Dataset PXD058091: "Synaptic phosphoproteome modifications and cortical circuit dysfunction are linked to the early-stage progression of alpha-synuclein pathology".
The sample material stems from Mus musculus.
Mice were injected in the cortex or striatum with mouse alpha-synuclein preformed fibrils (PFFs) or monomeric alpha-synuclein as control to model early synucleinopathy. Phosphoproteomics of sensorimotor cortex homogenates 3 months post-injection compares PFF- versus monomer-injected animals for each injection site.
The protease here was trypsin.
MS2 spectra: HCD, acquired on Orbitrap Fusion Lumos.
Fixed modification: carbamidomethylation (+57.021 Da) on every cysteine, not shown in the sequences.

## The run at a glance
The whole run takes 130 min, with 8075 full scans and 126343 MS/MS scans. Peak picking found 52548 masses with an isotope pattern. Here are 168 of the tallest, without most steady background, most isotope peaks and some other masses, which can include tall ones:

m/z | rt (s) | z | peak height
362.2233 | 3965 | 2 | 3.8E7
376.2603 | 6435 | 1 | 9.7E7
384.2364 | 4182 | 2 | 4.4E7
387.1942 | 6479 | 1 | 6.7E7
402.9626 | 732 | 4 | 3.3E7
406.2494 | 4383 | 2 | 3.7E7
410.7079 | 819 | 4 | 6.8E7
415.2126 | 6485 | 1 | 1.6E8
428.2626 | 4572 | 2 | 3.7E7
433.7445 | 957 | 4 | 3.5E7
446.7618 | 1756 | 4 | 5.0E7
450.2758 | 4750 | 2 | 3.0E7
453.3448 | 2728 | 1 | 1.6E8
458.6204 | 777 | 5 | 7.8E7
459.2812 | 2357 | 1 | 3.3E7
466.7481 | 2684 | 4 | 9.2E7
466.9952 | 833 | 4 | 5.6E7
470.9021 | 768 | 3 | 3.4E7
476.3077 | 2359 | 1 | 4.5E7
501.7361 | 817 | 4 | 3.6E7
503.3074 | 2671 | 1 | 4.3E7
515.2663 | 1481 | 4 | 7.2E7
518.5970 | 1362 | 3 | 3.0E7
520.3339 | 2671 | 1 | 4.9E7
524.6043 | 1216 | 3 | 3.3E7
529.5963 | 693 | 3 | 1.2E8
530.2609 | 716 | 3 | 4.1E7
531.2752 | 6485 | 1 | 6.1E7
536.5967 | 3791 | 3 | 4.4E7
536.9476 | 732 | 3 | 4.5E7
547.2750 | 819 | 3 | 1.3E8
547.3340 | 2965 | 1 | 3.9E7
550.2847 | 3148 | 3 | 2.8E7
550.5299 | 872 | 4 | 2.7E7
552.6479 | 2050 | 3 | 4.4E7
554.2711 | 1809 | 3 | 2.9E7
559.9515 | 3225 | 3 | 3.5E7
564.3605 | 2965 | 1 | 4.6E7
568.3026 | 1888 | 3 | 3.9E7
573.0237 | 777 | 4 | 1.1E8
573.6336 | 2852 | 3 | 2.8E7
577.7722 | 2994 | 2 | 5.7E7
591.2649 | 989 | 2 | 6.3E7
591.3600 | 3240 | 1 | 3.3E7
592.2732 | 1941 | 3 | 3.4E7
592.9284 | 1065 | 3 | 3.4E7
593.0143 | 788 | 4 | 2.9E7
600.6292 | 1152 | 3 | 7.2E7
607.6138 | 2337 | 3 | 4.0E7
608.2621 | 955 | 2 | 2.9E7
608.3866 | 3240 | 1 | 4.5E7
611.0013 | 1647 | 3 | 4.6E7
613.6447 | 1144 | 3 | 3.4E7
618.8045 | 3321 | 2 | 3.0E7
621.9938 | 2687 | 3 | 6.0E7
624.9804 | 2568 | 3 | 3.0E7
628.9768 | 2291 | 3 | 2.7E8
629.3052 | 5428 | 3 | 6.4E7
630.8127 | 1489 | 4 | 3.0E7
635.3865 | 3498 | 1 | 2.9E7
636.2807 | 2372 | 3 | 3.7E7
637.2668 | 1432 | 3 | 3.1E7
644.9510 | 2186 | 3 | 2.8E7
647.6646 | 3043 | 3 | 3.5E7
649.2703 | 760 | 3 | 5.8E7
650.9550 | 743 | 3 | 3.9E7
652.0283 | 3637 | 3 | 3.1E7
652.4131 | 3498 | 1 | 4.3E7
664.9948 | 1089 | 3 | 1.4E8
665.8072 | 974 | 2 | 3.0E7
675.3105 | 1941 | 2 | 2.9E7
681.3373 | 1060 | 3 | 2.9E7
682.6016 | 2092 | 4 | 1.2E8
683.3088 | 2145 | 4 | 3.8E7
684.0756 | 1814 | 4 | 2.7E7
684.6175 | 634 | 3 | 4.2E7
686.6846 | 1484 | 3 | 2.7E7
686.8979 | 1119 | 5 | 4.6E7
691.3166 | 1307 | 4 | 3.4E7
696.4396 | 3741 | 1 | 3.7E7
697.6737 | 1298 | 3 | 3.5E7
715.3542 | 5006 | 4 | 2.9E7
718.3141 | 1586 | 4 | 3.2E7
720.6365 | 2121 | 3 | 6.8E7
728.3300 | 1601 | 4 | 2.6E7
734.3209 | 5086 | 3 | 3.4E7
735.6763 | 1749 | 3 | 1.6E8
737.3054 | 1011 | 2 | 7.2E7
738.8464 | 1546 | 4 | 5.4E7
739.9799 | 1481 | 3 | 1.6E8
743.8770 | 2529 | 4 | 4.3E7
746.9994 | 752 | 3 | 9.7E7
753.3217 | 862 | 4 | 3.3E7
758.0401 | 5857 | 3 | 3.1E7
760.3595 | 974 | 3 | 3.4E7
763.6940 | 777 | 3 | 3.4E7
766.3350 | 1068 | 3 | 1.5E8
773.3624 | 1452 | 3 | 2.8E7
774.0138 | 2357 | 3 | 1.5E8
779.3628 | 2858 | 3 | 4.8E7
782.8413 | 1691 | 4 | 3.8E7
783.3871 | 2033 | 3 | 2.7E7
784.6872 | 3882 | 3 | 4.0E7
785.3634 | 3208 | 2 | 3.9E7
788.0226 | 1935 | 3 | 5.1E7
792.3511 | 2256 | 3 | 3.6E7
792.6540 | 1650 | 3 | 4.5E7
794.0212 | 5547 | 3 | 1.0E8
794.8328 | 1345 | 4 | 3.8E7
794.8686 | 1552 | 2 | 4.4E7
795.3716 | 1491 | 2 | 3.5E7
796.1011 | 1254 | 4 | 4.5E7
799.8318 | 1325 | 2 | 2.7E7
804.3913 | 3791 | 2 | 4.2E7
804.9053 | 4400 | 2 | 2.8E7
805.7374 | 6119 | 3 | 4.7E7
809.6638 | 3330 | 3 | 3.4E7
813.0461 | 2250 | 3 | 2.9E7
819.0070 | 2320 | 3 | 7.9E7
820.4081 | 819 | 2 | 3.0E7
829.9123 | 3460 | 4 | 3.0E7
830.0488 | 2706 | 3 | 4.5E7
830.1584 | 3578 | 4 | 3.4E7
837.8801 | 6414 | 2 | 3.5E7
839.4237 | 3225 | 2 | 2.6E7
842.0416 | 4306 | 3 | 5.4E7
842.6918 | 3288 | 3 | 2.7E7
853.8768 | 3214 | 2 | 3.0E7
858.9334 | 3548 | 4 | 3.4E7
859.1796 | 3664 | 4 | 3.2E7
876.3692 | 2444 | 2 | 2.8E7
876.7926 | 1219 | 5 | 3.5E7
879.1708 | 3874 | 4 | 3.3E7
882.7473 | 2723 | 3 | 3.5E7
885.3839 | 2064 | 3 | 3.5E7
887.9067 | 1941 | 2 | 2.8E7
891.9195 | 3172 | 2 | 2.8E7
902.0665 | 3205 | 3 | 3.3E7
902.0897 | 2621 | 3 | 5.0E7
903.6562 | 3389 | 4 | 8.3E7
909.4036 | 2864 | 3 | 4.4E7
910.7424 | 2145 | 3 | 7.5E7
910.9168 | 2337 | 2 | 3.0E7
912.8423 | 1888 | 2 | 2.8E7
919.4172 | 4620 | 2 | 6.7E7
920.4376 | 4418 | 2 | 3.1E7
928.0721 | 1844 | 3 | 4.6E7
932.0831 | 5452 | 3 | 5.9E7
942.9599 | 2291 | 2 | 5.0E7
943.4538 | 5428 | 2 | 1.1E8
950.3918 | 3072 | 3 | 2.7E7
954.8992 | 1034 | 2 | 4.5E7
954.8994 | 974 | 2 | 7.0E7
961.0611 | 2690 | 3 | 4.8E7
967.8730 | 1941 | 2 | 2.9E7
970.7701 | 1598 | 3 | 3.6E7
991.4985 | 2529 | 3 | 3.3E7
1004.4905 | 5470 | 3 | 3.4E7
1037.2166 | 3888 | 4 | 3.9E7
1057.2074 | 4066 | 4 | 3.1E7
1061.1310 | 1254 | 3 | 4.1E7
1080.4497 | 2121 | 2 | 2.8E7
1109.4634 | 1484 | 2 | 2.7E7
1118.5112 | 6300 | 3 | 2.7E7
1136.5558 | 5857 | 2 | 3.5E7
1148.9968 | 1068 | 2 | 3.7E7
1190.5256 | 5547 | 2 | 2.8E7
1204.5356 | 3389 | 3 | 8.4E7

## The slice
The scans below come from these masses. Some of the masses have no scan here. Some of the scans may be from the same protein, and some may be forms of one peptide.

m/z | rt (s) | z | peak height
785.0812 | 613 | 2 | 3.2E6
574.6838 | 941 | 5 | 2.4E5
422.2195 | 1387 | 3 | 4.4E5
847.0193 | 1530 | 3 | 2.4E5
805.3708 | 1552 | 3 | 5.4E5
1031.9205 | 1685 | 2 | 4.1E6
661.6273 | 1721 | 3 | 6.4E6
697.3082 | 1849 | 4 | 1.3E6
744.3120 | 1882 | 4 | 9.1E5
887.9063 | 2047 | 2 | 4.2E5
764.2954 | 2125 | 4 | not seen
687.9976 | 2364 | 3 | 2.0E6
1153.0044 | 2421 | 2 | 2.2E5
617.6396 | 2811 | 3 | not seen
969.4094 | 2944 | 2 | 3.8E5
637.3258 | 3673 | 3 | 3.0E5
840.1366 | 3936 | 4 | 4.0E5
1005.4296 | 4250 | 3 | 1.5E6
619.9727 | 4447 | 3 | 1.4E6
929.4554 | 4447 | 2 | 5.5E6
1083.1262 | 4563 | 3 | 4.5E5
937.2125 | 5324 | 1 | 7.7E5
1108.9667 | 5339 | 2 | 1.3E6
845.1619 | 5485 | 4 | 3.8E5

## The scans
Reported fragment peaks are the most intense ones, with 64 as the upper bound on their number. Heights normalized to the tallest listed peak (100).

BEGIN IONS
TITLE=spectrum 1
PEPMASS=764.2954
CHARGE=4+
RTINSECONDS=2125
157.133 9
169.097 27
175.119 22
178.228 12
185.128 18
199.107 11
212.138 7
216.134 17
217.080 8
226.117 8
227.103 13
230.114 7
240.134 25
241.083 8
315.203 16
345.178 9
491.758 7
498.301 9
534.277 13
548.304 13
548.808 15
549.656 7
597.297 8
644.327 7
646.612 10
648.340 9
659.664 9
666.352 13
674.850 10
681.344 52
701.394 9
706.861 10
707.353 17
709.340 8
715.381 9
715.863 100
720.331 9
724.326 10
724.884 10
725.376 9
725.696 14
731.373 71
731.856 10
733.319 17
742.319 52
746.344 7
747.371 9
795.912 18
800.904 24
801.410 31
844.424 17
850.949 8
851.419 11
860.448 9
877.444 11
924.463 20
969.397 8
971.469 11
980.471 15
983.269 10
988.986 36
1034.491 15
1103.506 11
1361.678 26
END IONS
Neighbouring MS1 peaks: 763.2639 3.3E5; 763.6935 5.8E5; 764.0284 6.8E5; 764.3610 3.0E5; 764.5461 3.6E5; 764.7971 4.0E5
Fragment assignments:
  681.344 y12 2+
  801.410 y15 2+ iso1
  1361.678 y12
  800.904 y15 2+
  534.277 y15 3+
  983.269 b9-H3PO4
  498.301 y4
  860.448 y7-NH3
  597.297 y10 2+
  230.114 b2
Proposed peptides:
1. TQS[Phospho]DDS[Phospho]GDDDEEPAAPADNSELHHTLK	0.40
2. T[Phospho]QSDDS[Phospho]GDDDEEPAAPADNSELHHTLK	0.10
3. T[Phospho]QS[Phospho]DDSGDDDEEPAAPADNSELHHTLK	0.10
4. something unlisted	0.40
These differ only in where the modification sits.

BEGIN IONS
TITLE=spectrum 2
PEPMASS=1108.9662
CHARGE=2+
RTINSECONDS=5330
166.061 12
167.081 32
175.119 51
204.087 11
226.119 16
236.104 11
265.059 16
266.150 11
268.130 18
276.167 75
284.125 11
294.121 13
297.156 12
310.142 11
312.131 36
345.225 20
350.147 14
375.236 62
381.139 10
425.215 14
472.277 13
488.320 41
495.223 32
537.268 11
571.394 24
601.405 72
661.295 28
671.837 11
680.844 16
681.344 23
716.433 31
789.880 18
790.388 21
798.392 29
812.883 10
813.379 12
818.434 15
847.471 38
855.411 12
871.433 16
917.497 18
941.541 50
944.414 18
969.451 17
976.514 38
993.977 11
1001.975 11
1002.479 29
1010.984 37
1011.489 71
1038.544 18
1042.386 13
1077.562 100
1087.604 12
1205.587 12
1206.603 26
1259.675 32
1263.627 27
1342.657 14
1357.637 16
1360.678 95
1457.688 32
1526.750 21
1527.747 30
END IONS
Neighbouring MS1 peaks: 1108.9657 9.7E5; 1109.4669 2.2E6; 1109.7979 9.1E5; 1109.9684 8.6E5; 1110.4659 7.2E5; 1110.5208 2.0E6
Fragment assignments:
  1077.562 y9
  1360.678 y12
  276.167 y2
  601.405 y5
  375.236 y3
  175.119 y1
  488.320 y4
  976.514 y8
  847.471 y7
  495.223 b5-H3PO4
  716.433 y6
  1527.747 y14-H3PO4 iso1
  1263.627 y11
  1206.603 y10
  681.344 y12 2+ iso1
  1526.750 y14-H3PO4
  680.844 y12 2+
  265.059 int(S[Phospho]P)
  1342.657 y12-H2O
  1042.386 b10-H3PO4
  671.837 y12-H2O 2+
  284.125 int(PGE)
Proposed peptides:
1. [Gln->pyro-Glu]-QSLNS[Phospho]PS[Phospho]PGETEMDLLVTR	0.75
2. [Gln->pyro-Glu]-QS[Phospho]LNSPS[Phospho]PGETEMDLLVTR	0.25
These differ only in where the modification sits.

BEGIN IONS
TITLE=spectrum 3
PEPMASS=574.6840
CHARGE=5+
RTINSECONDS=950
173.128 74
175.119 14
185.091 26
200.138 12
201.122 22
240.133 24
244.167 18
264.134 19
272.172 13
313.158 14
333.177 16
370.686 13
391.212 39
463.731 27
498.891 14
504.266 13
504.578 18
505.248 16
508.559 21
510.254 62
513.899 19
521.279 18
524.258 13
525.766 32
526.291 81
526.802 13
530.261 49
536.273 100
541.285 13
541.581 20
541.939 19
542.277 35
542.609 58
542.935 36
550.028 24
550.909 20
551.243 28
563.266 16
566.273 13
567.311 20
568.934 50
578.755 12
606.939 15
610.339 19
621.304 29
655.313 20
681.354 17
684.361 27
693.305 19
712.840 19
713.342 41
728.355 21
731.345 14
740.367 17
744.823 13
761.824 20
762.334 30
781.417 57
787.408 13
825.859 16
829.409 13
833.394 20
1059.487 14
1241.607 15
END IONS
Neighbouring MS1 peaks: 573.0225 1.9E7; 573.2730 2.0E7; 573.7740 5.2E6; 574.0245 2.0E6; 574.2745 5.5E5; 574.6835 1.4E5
Fragment assignments:
  526.291 y11 2+
  781.417 y8
  391.212 y8 2+
  551.243 b15 3+ iso1
  684.361 y7
  240.133 int(PAA)
  550.909 b15 3+
  761.824 b14 2+
  712.840 b14-H3PO4 2+
  610.339 y13 2+
  693.305 b13 2+
  825.859 b15 2+
  606.939 b17 3+
  1059.487 b9
  313.158 b3-H3PO4
  578.755 b10-H2O 2+
Proposed peptides:
1. RSS[Phospho]PSNRPPDGPGHQPAAAKPPSPAQGK	0.65
2. RS[Phospho]SPSNRPPDGPGHQPAAAKPPSPAQGK	0.15
3. RSSPS[Phospho]NRPPDGPGHQPAAAKPPSPAQGK	0.05
These differ only in where the modification sits.

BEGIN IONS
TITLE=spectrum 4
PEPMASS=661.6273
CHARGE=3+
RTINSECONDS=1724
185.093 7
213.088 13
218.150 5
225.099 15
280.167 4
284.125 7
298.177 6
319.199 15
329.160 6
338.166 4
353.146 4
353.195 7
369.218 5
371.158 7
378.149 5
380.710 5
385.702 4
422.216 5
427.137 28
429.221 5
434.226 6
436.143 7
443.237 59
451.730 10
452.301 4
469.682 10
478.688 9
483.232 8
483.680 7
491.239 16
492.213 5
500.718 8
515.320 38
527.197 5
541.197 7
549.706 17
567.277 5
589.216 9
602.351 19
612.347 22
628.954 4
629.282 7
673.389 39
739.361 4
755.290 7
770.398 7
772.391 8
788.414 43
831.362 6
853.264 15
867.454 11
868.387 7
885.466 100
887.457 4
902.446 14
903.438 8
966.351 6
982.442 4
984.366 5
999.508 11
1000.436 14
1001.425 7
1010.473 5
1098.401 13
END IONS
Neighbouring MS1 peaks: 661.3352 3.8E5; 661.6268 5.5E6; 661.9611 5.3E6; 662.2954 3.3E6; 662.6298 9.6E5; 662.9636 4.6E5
Fragment assignments:
  885.466 y9
  443.237 y9 2+
  788.414 y8
  673.389 y7
  515.320 y5
  427.137 b7-H2O 2+
  602.351 y6
  549.706 b9 2+
  319.199 y3
  225.099 int(SH)
  853.264 b7-H2O
  1000.436 b9-H3PO4
  1098.401 b9
  213.088 int(PD)
  999.508 y10
  867.454 y9-H2O
  589.216 b5-H3PO4
  500.718 b9-H3PO4 2+
  185.093 int(PS)
  371.158 int(PDAS)
  770.398 y8-H2O
  436.143 b7 2+
  353.195 b3
  483.680 b8-H2O 2+
  284.125 int(PDA)
  541.197 b9-NH3 2+
  298.177 int(PSL)
  434.226 y9-H2O 2+
  966.351 b8-H2O
  984.366 b8
  422.216 b4-H3PO4
  567.277 int(PDASPV)
  218.150 y2
  280.167 int(PSL-H2O)
  385.702 y8-H2O 2+
Proposed peptides:
1. KSHS[Phospho]S[Phospho]PSLNPDASPVTAK	0.80
2. KS[Phospho]HSS[Phospho]PSLNPDASPVTAK	0.15
These differ only in where the modification sits.

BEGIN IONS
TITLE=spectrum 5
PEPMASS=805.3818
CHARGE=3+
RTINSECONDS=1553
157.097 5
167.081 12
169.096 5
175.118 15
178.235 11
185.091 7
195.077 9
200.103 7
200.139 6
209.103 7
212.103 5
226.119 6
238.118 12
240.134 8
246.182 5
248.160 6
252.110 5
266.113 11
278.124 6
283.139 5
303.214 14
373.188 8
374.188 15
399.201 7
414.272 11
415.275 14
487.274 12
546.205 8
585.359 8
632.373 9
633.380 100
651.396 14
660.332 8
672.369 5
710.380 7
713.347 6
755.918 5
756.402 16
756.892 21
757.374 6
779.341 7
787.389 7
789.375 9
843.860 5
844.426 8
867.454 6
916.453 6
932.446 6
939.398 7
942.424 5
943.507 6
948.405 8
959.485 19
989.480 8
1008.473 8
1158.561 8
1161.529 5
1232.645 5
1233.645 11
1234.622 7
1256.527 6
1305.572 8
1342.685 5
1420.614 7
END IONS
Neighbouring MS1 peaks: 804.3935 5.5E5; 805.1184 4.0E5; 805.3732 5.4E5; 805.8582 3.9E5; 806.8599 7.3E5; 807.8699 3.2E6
Fragment assignments:
  959.485 y22-H3PO4 2+
  175.118 y1
  303.214 y2
  844.426 y9
  1008.473 y22 2+
  399.201 b6
  200.103 b3
  867.454 y20-H3PO4 2+
  943.507 y10
  713.347 y7-NH3
Proposed peptides:
1. GAAAGAPSGSGAHGVS[Phospho]GVVGGGSAPDKR	0.30
2. GAAAGAPS[Phospho]GSGAHGVSGVVGGGSAPDKR	0.30
3. GAAAGAPSGS[Phospho]GAHGVSGVVGGGSAPDKR	0.25
These differ only in where the modification sits.

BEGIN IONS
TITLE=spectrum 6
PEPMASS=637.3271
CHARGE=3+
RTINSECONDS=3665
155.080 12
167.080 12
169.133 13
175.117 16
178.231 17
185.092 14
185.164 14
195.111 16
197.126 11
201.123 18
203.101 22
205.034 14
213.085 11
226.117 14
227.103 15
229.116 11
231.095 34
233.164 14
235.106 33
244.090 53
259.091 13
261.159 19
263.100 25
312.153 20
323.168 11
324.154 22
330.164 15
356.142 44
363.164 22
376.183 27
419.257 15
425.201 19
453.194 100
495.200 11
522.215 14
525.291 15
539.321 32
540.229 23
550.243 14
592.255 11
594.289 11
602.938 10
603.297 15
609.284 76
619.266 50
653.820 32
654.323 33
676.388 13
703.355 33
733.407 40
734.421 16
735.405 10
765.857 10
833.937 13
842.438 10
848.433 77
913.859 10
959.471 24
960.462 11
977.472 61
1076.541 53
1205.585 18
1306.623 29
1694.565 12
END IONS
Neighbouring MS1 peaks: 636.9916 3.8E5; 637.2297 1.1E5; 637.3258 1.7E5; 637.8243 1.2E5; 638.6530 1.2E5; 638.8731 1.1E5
Fragment assignments:
  703.355 b12 2+
  654.323 b11 2+ iso1
  653.820 b11 2+
  1306.623 b11
  1205.585 b10
  603.297 b10 2+
  594.289 b10-H2O 2+
Proposed peptides:
1. FKRATTLGSY[Phospho]TVQMVK	0.45
2. FKRAT[Phospho]TLGSYTVQMVK	0.10
3. something unlisted	0.45
These differ only in where the modification sits.

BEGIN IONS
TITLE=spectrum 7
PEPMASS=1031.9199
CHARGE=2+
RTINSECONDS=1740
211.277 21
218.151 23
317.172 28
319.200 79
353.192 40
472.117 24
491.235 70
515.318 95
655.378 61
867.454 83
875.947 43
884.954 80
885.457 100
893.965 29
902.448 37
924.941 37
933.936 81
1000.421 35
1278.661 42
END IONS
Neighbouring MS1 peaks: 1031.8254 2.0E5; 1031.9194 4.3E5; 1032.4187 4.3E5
Fragment assignments:
  515.318 y5
  867.454 y9-H3PO4
  319.200 y3
  655.378 y7-H3PO4
  1278.661 y13-H3PO4
  353.192 b3
  1000.421 b9-H3PO4
  218.151 y2
Proposed peptides:
1. KSHS[Phospho]S[Phospho]PSLNPDAS[Phospho]PVTAK	0.55
2. KS[Phospho]HSS[Phospho]PSLNPDAS[Phospho]PVTAK	0.20
3. KSHSS[Phospho]PS[Phospho]LNPDAS[Phospho]PVTAK	0.10
4. something unlisted	0.15
These differ only in where the modification sits.

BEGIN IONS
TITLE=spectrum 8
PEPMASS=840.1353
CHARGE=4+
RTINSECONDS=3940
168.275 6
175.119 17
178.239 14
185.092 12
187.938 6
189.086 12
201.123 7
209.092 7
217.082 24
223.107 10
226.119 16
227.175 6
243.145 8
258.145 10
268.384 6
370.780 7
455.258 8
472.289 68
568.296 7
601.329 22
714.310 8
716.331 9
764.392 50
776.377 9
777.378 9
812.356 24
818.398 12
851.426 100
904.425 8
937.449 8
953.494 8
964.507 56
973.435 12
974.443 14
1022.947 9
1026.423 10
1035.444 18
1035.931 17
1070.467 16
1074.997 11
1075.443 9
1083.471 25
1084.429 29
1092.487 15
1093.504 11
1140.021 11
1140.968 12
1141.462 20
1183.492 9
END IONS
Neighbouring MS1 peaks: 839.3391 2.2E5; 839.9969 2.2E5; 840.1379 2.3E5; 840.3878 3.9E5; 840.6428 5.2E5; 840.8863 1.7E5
Fragment assignments:
  851.426 y7
  472.289 y4
  964.507 y8
  764.392 y6
  1084.429 b18 2+
  217.082 int(SE)
  601.329 y5
  1141.462 b19 2+ iso1
  1035.444 b18-H3PO4 2+
  175.119 y1
  226.119 b2-NH3
  974.443 b8 iso1
  973.435 b8
  1140.968 b19 2+
  189.086 int(SE-CO)
  258.145 int(KE)
  716.331 b6
  243.145 b2
  455.258 y4-NH3
  201.123 int(LS)
  227.175 int(LI)
Proposed peptides:
1. NKEQSEQETS[Phospho]DPERGQEDLILSYEPVTR	0.55
2. NKEQSEQET[Phospho]SDPERGQEDLILSYEPVTR	0.25
3. NKEQS[Phospho]EQETSDPERGQEDLILSYEPVTR	0.05
These differ only in where the modification sits.

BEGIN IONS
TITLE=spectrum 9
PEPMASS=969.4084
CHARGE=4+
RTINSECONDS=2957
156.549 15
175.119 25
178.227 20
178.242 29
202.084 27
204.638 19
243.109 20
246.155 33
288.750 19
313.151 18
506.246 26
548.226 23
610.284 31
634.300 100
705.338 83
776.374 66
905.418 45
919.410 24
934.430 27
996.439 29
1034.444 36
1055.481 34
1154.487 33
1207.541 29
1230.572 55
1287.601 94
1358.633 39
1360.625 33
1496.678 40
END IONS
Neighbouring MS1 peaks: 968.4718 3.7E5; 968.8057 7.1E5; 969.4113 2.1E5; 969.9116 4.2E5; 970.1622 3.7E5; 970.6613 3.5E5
Fragment assignments:
  634.300 y6
  1287.601 y13
  705.338 y7
  776.374 y8
  1230.572 y12
  905.418 y9
  1358.633 y14
  1034.444 y10
  246.155 y2
  1154.487 y22-NH3 2+
  610.284 b6-H3PO4
  202.084 int(NS)
  506.246 y4
  175.119 y1
  548.226 b11-H3PO4 2+
  243.109 int(NQ)
Proposed peptides:
1. DAKPES[Phospho]PSEGN[Deamidated]GVNSSENQNQEHAGPVEEAAGAMEAR	0.35
2. DAKPES[Phospho]PSEGNGVNSSENQN[Deamidated]QEHAGPVEEAAGAMEAR	0.25
3. DAKPES[Phospho]PSEGNGVNSSEN[Deamidated]QNQEHAGPVEEAAGAMEAR	0.15
4. DAKPES[Phospho]PSEGNGVNSSENQNQ[Deamidated]EHAGPVEEAAGAMEAR	0.05
5. something unlisted	0.20

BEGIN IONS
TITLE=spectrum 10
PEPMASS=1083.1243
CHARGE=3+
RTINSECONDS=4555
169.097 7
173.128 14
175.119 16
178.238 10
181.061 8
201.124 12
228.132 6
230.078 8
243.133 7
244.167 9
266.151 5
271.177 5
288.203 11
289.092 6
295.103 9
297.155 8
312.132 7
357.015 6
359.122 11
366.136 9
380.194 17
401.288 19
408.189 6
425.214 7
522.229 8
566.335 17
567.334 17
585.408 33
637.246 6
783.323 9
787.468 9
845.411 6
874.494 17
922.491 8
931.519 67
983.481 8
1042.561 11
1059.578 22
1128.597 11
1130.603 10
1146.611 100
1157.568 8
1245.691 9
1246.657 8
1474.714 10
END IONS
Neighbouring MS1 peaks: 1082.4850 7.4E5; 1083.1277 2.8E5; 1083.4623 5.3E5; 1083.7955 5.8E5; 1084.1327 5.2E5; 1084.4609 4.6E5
Fragment assignments:
  1146.611 y11
  931.519 y9
  585.408 y5
  1059.578 y10
  401.288 y3
  874.494 y8
  175.119 y1
  359.122 int(NDE)
  288.203 y2
  1128.597 y11-H2O
  1042.561 y10-NH3
  783.323 b7-H3PO4
  787.468 y7
  1245.691 y12
  230.078 int(ND)
  243.133 int(LE)
  425.214 b4-H3PO4
  312.132 b3-H3PO4
  228.132 int(LN)
  271.177 y2-NH3
Proposed peptides:
1. QNS[Phospho]LNDECCQSDLEDNVSQGSSDALLLR	0.65
2. QNSLNDECCQS[Phospho]DLEDNVSQGSSDALLLR	0.30
These differ only in where the modification sits.

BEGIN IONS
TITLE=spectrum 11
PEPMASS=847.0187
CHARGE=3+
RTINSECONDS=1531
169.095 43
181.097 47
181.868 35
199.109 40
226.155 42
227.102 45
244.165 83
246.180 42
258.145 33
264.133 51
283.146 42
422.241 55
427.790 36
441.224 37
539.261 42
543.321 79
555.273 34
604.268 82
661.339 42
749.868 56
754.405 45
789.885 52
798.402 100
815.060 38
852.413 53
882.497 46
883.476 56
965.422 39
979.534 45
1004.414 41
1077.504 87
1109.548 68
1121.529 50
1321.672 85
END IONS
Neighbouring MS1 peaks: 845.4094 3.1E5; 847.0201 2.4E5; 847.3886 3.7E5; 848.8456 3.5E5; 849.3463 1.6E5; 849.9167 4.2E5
Fragment assignments: nothing assigned
Proposed peptides: none found

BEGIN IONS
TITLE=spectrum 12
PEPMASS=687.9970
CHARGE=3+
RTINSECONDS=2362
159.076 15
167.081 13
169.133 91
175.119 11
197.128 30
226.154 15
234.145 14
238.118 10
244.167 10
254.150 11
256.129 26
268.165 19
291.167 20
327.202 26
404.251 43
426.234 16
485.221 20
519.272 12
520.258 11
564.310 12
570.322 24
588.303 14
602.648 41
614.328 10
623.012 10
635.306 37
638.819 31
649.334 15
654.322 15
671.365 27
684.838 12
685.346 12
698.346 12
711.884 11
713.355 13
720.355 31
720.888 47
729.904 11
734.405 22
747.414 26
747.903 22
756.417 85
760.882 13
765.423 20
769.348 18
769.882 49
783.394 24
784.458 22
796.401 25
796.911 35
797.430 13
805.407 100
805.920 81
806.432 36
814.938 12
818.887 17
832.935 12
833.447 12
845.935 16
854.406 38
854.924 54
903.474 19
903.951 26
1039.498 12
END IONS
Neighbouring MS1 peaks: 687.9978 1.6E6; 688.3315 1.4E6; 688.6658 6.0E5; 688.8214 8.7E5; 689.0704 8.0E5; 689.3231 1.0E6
Fragment assignments:
  805.407 y15-H3PO4 2+
  769.882 y14-H3PO4 2+
  404.251 y4
  854.406 y15 2+
  635.306 y17 3+
  720.355 y13-H3PO4 2+
  256.129 b3
  291.167 y3
  903.474 y17-H3PO4 2+
  268.165 int(PVA)
  769.348 y13 2+
  818.887 y14 2+
  426.234 b5
  159.076 b2
  588.303 y6-H3PO4
  234.145 y2
  519.272 y5
  684.838 y12-H3PO4 2+
  254.150 int(GPV)
  238.118 b3-H2O
Proposed peptides:
1. TGPVAVAS[Phospho]LRRSTS[Phospho]DIGSK	0.35
2. TGPVAVASLRRS[Phospho]TS[Phospho]DIGSK	0.30
3. TGPVAVASLRRST[Phospho]S[Phospho]DIGSK	0.15
4. TGPVAVAS[Phospho]LRRS[Phospho]TSDIGSK	0.05
These differ only in where the modification sits.

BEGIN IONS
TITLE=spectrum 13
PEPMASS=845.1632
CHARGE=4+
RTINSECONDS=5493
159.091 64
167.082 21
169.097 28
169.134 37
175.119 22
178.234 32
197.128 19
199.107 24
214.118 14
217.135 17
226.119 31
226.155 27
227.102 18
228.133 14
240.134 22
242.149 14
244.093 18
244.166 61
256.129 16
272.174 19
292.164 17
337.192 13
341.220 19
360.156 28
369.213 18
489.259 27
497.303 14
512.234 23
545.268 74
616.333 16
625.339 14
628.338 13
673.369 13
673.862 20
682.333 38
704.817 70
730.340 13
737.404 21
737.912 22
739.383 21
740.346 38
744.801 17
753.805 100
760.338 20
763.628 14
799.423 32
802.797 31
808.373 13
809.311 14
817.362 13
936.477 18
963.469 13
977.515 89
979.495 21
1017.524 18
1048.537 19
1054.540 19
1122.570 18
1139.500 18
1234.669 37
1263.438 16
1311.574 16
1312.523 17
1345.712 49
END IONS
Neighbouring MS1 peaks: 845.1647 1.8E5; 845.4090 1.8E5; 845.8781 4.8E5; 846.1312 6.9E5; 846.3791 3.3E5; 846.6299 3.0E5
Fragment assignments:
  977.515 y9
  545.268 y5
  1345.712 y13
  682.333 y6
  360.156 y3-NH3
  489.259 y9 2+
  175.119 y1
  737.912 y14 2+ iso1
  737.404 y14 2+
  341.220 int(VQL)
  369.213 int(PSAL)
  256.129 int(PSA)
  616.333 y12-NH3 2+
  214.118 b3
  673.369 y13 2+
Proposed peptides:
1. AAADPFDTS[Phospho]SGS[Phospho]VQLIAIKPSALPVVHPASDR	0.15
2. AAADPFDTSS[Phospho]GS[Phospho]VQLIAIKPSALPVVHPASDR	0.10
3. AAADPFDTS[Phospho]S[Phospho]GSVQLIAIKPSALPVVHPASDR	0.10
4. AAADPFDT[Phospho]SSGS[Phospho]VQLIAIKPSALPVVHPASDR	0.10
5. something unlisted	0.55
These differ only in where the modification sits.

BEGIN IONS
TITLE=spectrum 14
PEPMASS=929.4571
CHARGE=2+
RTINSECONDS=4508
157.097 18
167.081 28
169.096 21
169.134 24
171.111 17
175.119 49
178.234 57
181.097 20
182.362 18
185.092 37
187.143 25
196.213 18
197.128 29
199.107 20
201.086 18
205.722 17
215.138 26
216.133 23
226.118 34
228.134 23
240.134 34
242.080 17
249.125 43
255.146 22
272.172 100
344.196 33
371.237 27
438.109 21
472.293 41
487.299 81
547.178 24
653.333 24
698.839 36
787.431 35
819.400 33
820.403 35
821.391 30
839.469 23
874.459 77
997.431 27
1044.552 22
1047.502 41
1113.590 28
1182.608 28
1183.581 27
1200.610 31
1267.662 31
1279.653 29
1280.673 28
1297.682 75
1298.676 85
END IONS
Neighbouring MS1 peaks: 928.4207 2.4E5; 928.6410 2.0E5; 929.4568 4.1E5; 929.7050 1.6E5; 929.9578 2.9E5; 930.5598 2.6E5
Fragment assignments:
  272.172 y2
  1298.676 y13-H3PO4 iso1
  874.459 y8
  1297.682 y13-H3PO4
  175.119 y1
  472.293 y4
  787.431 y7
  344.196 b3-H2O
  1200.610 y12-H3PO4
  197.128 b2-H2O
  1113.590 y11-H3PO4
  371.237 y3
  215.138 b2
  187.143 a2
  255.146 y2-NH3
  1044.552 y10
Proposed peptides:
1. ITFTPSS[Phospho]GISSEVTVPR	0.85
2. ITFTPS[Phospho]SGISSEVTVPR	0.10
These differ only in where the modification sits.

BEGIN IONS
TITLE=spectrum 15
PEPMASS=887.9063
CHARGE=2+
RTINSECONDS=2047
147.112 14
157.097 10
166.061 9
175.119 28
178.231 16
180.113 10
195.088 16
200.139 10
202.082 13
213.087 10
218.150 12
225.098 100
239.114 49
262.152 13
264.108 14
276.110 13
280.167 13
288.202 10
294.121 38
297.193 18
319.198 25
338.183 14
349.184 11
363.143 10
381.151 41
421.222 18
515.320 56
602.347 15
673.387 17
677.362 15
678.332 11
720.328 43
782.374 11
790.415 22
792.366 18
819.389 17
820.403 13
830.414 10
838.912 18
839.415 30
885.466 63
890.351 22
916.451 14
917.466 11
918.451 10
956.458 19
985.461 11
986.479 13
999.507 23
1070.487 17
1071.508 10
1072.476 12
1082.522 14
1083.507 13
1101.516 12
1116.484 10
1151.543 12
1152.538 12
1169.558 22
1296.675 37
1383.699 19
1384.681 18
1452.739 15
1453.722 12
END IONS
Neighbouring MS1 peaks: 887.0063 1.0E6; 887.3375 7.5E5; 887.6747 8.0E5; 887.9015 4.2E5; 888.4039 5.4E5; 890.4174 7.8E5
Fragment assignments:
  225.098 b2
  885.466 y9
  515.320 y5
  381.151 b4-H3PO4
  294.121 b3-H3PO4
  1296.675 y13
  839.415 prec-H3PO4 2+ iso1
  319.198 y3
  999.507 y10
  890.351 b8
  1383.699 y14
  838.912 prec-H3PO4 2+
  792.366 b8-H3PO4
  673.387 y7
  1452.739 y15-H3PO4
  602.347 y6
  147.112 y1
  218.150 y2
  213.087 int(PD)
  200.139 y2-H2O
Proposed peptides:
1. SHS[Phospho]SPSLNPDASPVTAK	0.55
2. SHSS[Phospho]PSLNPDASPVTAK	0.45
These differ only in where the modification sits.

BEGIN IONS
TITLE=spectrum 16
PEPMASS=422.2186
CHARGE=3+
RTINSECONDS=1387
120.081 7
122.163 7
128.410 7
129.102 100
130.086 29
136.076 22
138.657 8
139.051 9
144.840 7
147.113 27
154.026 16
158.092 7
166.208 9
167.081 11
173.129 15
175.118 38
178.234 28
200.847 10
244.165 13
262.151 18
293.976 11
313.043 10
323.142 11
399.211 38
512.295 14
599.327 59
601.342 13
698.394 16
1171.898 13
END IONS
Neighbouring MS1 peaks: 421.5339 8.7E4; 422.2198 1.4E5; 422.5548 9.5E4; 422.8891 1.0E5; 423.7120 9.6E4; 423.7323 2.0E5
Fragment assignments:
  599.327 y5
  399.211 y3
  175.118 y1
  262.151 y2
  698.394 y6
  512.295 y4
  158.092 y1-NH3
Proposed peptides:
1. KTS[Phospho]GLVSLHSR	0.60
2. KT[Phospho]SGLVSLHSR	0.40
These differ only in where the modification sits.

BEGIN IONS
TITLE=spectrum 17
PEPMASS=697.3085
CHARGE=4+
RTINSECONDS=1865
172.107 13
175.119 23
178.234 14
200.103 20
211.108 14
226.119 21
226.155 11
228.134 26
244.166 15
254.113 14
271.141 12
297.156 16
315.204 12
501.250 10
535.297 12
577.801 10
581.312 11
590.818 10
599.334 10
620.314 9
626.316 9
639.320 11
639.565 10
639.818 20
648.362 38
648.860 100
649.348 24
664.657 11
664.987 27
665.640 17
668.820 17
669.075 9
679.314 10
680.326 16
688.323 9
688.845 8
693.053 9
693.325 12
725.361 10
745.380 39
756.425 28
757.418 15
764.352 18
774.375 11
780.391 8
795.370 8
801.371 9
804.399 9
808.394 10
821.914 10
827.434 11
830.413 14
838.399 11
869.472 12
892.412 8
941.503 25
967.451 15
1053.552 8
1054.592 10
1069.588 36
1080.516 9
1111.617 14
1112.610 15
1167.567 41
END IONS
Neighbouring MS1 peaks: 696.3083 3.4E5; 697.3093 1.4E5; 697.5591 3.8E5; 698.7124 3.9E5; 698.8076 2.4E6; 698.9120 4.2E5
Fragment assignments:
  745.380 y14 2+
  175.119 y1
  200.103 b2
  254.113 b3-NH3
  830.413 y16-H3PO4 2+
  172.107 a2
  271.141 b3
  827.434 y7
  577.801 y11 2+
  599.334 y5
  693.053 prec-NH3 4+
Proposed peptides:
1. QAAQATGS[Phospho]PHTS[Phospho]PTHGGGRPMPMPVR	0.65
2. QAAQAT[Phospho]GSPHTS[Phospho]PTHGGGRPMPMPVR	0.10
3. QAAQATGS[Phospho]PHT[Phospho]SPTHGGGRPMPMPVR	0.10
4. something unlisted	0.15
These differ only in where the modification sits.

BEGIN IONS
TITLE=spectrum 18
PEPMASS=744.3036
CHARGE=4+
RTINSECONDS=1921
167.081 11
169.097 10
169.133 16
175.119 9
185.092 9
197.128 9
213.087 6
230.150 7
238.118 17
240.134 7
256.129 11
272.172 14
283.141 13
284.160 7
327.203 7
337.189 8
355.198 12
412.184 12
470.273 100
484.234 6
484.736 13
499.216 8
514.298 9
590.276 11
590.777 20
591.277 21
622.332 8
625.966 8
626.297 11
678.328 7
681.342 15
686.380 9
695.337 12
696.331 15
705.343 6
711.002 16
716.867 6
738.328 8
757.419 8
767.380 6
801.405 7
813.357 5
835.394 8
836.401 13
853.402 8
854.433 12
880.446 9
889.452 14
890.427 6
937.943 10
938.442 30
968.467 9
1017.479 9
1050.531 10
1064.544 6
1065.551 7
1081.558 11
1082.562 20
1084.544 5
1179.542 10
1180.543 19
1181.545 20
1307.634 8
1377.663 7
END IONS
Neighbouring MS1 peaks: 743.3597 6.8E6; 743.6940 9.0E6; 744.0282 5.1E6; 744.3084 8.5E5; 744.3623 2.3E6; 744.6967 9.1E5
Fragment assignments:
  681.342 y12 2+
  716.867 y13 2+
Proposed peptides:
1. T[Phospho]QSDDSGDDDEEPAAPADNSELHHTLK	0.20
2. TQS[Phospho]DDSGDDDEEPAAPADNSELHHTLK	0.20
3. TQSDDS[Phospho]GDDDEEPAAPADNSELHHTLK	0.20
4. something unlisted	0.40
These differ only in where the modification sits.

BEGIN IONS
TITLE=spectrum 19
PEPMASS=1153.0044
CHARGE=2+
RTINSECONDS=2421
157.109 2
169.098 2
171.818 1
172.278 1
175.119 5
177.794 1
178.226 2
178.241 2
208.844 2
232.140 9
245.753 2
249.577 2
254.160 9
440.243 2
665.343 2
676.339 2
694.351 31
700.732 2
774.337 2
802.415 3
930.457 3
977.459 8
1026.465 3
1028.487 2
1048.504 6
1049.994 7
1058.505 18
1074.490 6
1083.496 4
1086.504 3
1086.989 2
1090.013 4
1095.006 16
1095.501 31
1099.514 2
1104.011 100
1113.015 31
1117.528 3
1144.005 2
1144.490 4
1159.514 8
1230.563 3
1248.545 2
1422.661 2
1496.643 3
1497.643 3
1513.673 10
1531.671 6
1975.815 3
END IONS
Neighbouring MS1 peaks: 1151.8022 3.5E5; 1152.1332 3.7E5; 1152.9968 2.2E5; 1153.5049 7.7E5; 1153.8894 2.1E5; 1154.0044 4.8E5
Fragment assignments:
  1104.011 prec-H3PO4 2+
  694.351 y6
  1513.673 b13-H3PO4
  232.140 y2
  254.160 b2
  1159.514 b9-H3PO4
  977.459 y9
  1048.504 y10
  175.119 y1
  1144.490 prec-NH3 2+
  1230.563 b10-H3PO4
  1497.643 b12 iso1
  930.457 b7
  1496.643 b12
  802.415 b6
  1117.528 y11-H3PO4
  1144.005 prec-H2O 2+
  676.339 y6-H2O
  440.243 b3
  665.343 b5
  169.098 int(AP)
  157.109 y1-H2O
Proposed peptides:
1. RPWPQHQCS[Phospho]APADLGYEGR	0.99

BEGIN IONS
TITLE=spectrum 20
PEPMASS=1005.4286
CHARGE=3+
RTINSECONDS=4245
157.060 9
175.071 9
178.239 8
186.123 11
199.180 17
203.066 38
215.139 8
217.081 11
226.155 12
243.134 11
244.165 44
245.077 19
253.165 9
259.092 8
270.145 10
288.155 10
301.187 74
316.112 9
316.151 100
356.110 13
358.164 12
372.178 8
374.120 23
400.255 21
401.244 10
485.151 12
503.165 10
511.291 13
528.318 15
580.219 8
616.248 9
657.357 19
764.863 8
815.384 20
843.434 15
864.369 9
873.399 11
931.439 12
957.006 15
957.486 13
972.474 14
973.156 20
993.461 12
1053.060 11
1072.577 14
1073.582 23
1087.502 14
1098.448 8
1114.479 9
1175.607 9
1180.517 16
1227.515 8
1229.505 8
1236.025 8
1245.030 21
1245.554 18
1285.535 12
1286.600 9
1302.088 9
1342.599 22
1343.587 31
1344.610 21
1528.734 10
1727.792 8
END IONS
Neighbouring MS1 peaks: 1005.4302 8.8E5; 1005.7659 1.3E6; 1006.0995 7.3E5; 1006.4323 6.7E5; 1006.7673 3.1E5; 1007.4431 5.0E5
Fragment assignments:
  316.151 b3
  301.187 y3
  244.165 y2
  203.066 b2
  374.120 int(EDE)
  1342.599 y12-H3PO4
  400.255 y4
  245.077 int(ED)
  657.357 y6
  528.318 y5
  843.434 y7
  1087.502 y9
  972.474 y8
  356.110 int(EDE-H2O)
  511.291 y5-NH3
  358.164 int(IED)
  993.461 y18-H3PO4 2+
  226.155 y2-H2O
  186.123 int(GK)
  217.081 int(DT)
  243.134 int(IE)
  288.155 a3
  503.165 int(EDEE)
  175.071 a2
  215.139 int(IE-CO)
  372.178 int(EEL)
  259.092 int(EE)
  1098.448 y19-NH3 2+
Proposed peptides:
1. SDLIEDEELEDTGKGS[Phospho]EDEWEQVGPK	0.85
2. something unlisted	0.15

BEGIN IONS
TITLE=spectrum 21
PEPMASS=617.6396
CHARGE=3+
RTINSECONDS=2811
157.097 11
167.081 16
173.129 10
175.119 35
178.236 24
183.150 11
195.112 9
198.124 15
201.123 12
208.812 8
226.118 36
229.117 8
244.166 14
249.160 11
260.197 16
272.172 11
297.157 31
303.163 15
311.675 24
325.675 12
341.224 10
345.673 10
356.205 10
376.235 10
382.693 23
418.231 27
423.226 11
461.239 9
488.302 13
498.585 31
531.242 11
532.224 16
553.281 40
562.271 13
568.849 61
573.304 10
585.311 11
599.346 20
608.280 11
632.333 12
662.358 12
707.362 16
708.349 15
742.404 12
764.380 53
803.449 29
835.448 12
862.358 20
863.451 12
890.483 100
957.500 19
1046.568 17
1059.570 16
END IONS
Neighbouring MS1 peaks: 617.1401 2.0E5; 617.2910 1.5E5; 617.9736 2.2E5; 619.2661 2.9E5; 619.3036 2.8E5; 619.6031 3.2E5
Fragment assignments:
  890.483 y8
  764.380 b8-H3PO4
  553.281 b5-H3PO4
  803.449 y7
  382.693 b8-H3PO4 2+
  862.358 b8
  1046.568 y10
  707.362 b7-H3PO4
  260.197 y2
  488.302 y4
  325.675 b6-H3PO4 2+
  863.451 b9-H3PO4
  356.205 b3
Proposed peptides:
1. RQAQS[Phospho]PGGVSSEVEVLK	0.99

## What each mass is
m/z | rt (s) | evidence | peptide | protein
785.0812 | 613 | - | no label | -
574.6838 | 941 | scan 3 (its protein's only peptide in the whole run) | RSS[Phospho]PSNRPPDGPGHQPAAAKPPSPAQGK (site uncertain) | Zfp91 (rests on one peptide)
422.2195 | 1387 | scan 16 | KTS[Phospho]GLVSLHSR (site uncertain) | Prkg2
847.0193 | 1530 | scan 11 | no label | -
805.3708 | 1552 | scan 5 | GAAAGAPSGSGAHGVS[Phospho]GVVGGGSAPDKR (site uncertain) | Kctd8
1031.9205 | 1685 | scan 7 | KSHS[Phospho]S[Phospho]PSLNPDAS[Phospho]PVTAK (uncertain) | Psd3, if the peptide is right
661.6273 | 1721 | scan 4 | KSHS[Phospho]S[Phospho]PSLNPDASPVTAK (site uncertain) | Psd3
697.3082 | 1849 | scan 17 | QAAQATGS[Phospho]PHTS[Phospho]PTHGGGRPMPMPVR (site uncertain) | Dtnb
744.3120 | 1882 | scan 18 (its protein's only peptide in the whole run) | T[Phospho]QSDDSGDDDEEPAAPADNSELHHTLK (only a guess) | Osbp2, if the peptide is right (rests on one peptide)
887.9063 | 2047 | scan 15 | SHS[Phospho]SPSLNPDASPVTAK (site uncertain) | Psd3
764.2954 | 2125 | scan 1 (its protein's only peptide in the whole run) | TQS[Phospho]DDS[Phospho]GDDDEEPAAPADNSELHHTLK (only a guess) | Osbp2, if the peptide is right (rests on one peptide)
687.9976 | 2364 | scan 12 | TGPVAVAS[Phospho]LRRSTS[Phospho]DIGSK (site uncertain) | RIKEN cDNA D430041D05 gene (A0A2R8VKG2)
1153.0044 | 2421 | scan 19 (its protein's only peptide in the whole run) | RPWPQHQCS[Phospho]APADLGYEGR | Ppm1e (rests on one peptide)
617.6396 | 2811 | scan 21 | RQAQS[Phospho]PGGVSSEVEVLK | Ppfia3
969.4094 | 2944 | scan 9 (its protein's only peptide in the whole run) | DAKPES[Phospho]PSEGN[Deamidated]GVNSSENQNQEHAGPVEEAAGAMEAR (only a guess) | Hecw1, if the peptide is right (rests on one peptide)
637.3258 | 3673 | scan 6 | FKRATTLGSY[Phospho]TVQMVK (only a guess) | RIKEN cDNA D430041D05 gene (A0A2R8VKG2), if the peptide is right
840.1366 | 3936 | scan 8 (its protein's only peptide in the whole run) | NKEQSEQETS[Phospho]DPERGQEDLILSYEPVTR (site uncertain) | Dlg2 (rests on one peptide)
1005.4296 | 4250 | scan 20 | SDLIEDEELEDTGKGS[Phospho]EDEWEQVGPK | Usp10
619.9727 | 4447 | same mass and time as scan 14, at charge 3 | ITFTPSS[Phospho]GISSEVTVPR (site uncertain) | Tnr
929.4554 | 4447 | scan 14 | ITFTPSS[Phospho]GISSEVTVPR (site uncertain) | Tnr
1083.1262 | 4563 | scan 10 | QNS[Phospho]LNDECCQSDLEDNVSQGSSDALLLR (site uncertain) | Kctd8
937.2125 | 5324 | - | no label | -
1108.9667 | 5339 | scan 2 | [Gln->pyro-Glu]-QSLNS[Phospho]PS[Phospho]PGETEMDLLVTR (site uncertain) | RIKEN cDNA D430041D05 gene (A0A2R8VKG2)
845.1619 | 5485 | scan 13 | AAADPFDTS[Phospho]SGS[Phospho]VQLIAIKPSALPVVHPASDR (only a guess) | RIKEN cDNA D430041D05 gene (A0A2R8VKG2), if the peptide is right

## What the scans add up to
- Scans 2 and 12: 2 peptides of RIKEN cDNA D430041D05 gene (D430041D05Rik, A0A2R8VKG2). These scans cover residues 1725-1743 and 1896-1914 of its 2099 residues. Scans 6 and 13 may belong here too.
- Scans 4 and 15: 2 peptides of PH and SEC7 domain-containing protein 3 (Psd3, Q2PFD7). These scans cover residues 997-1014 of its 1037 residues. Scan 7 may belong here too.
- Scans 5 and 10: 2 peptides of BTB/POZ domain-containing protein KCTD8 (Kctd8, Q50H33). These scans cover residues 153-208 of its 476 residues.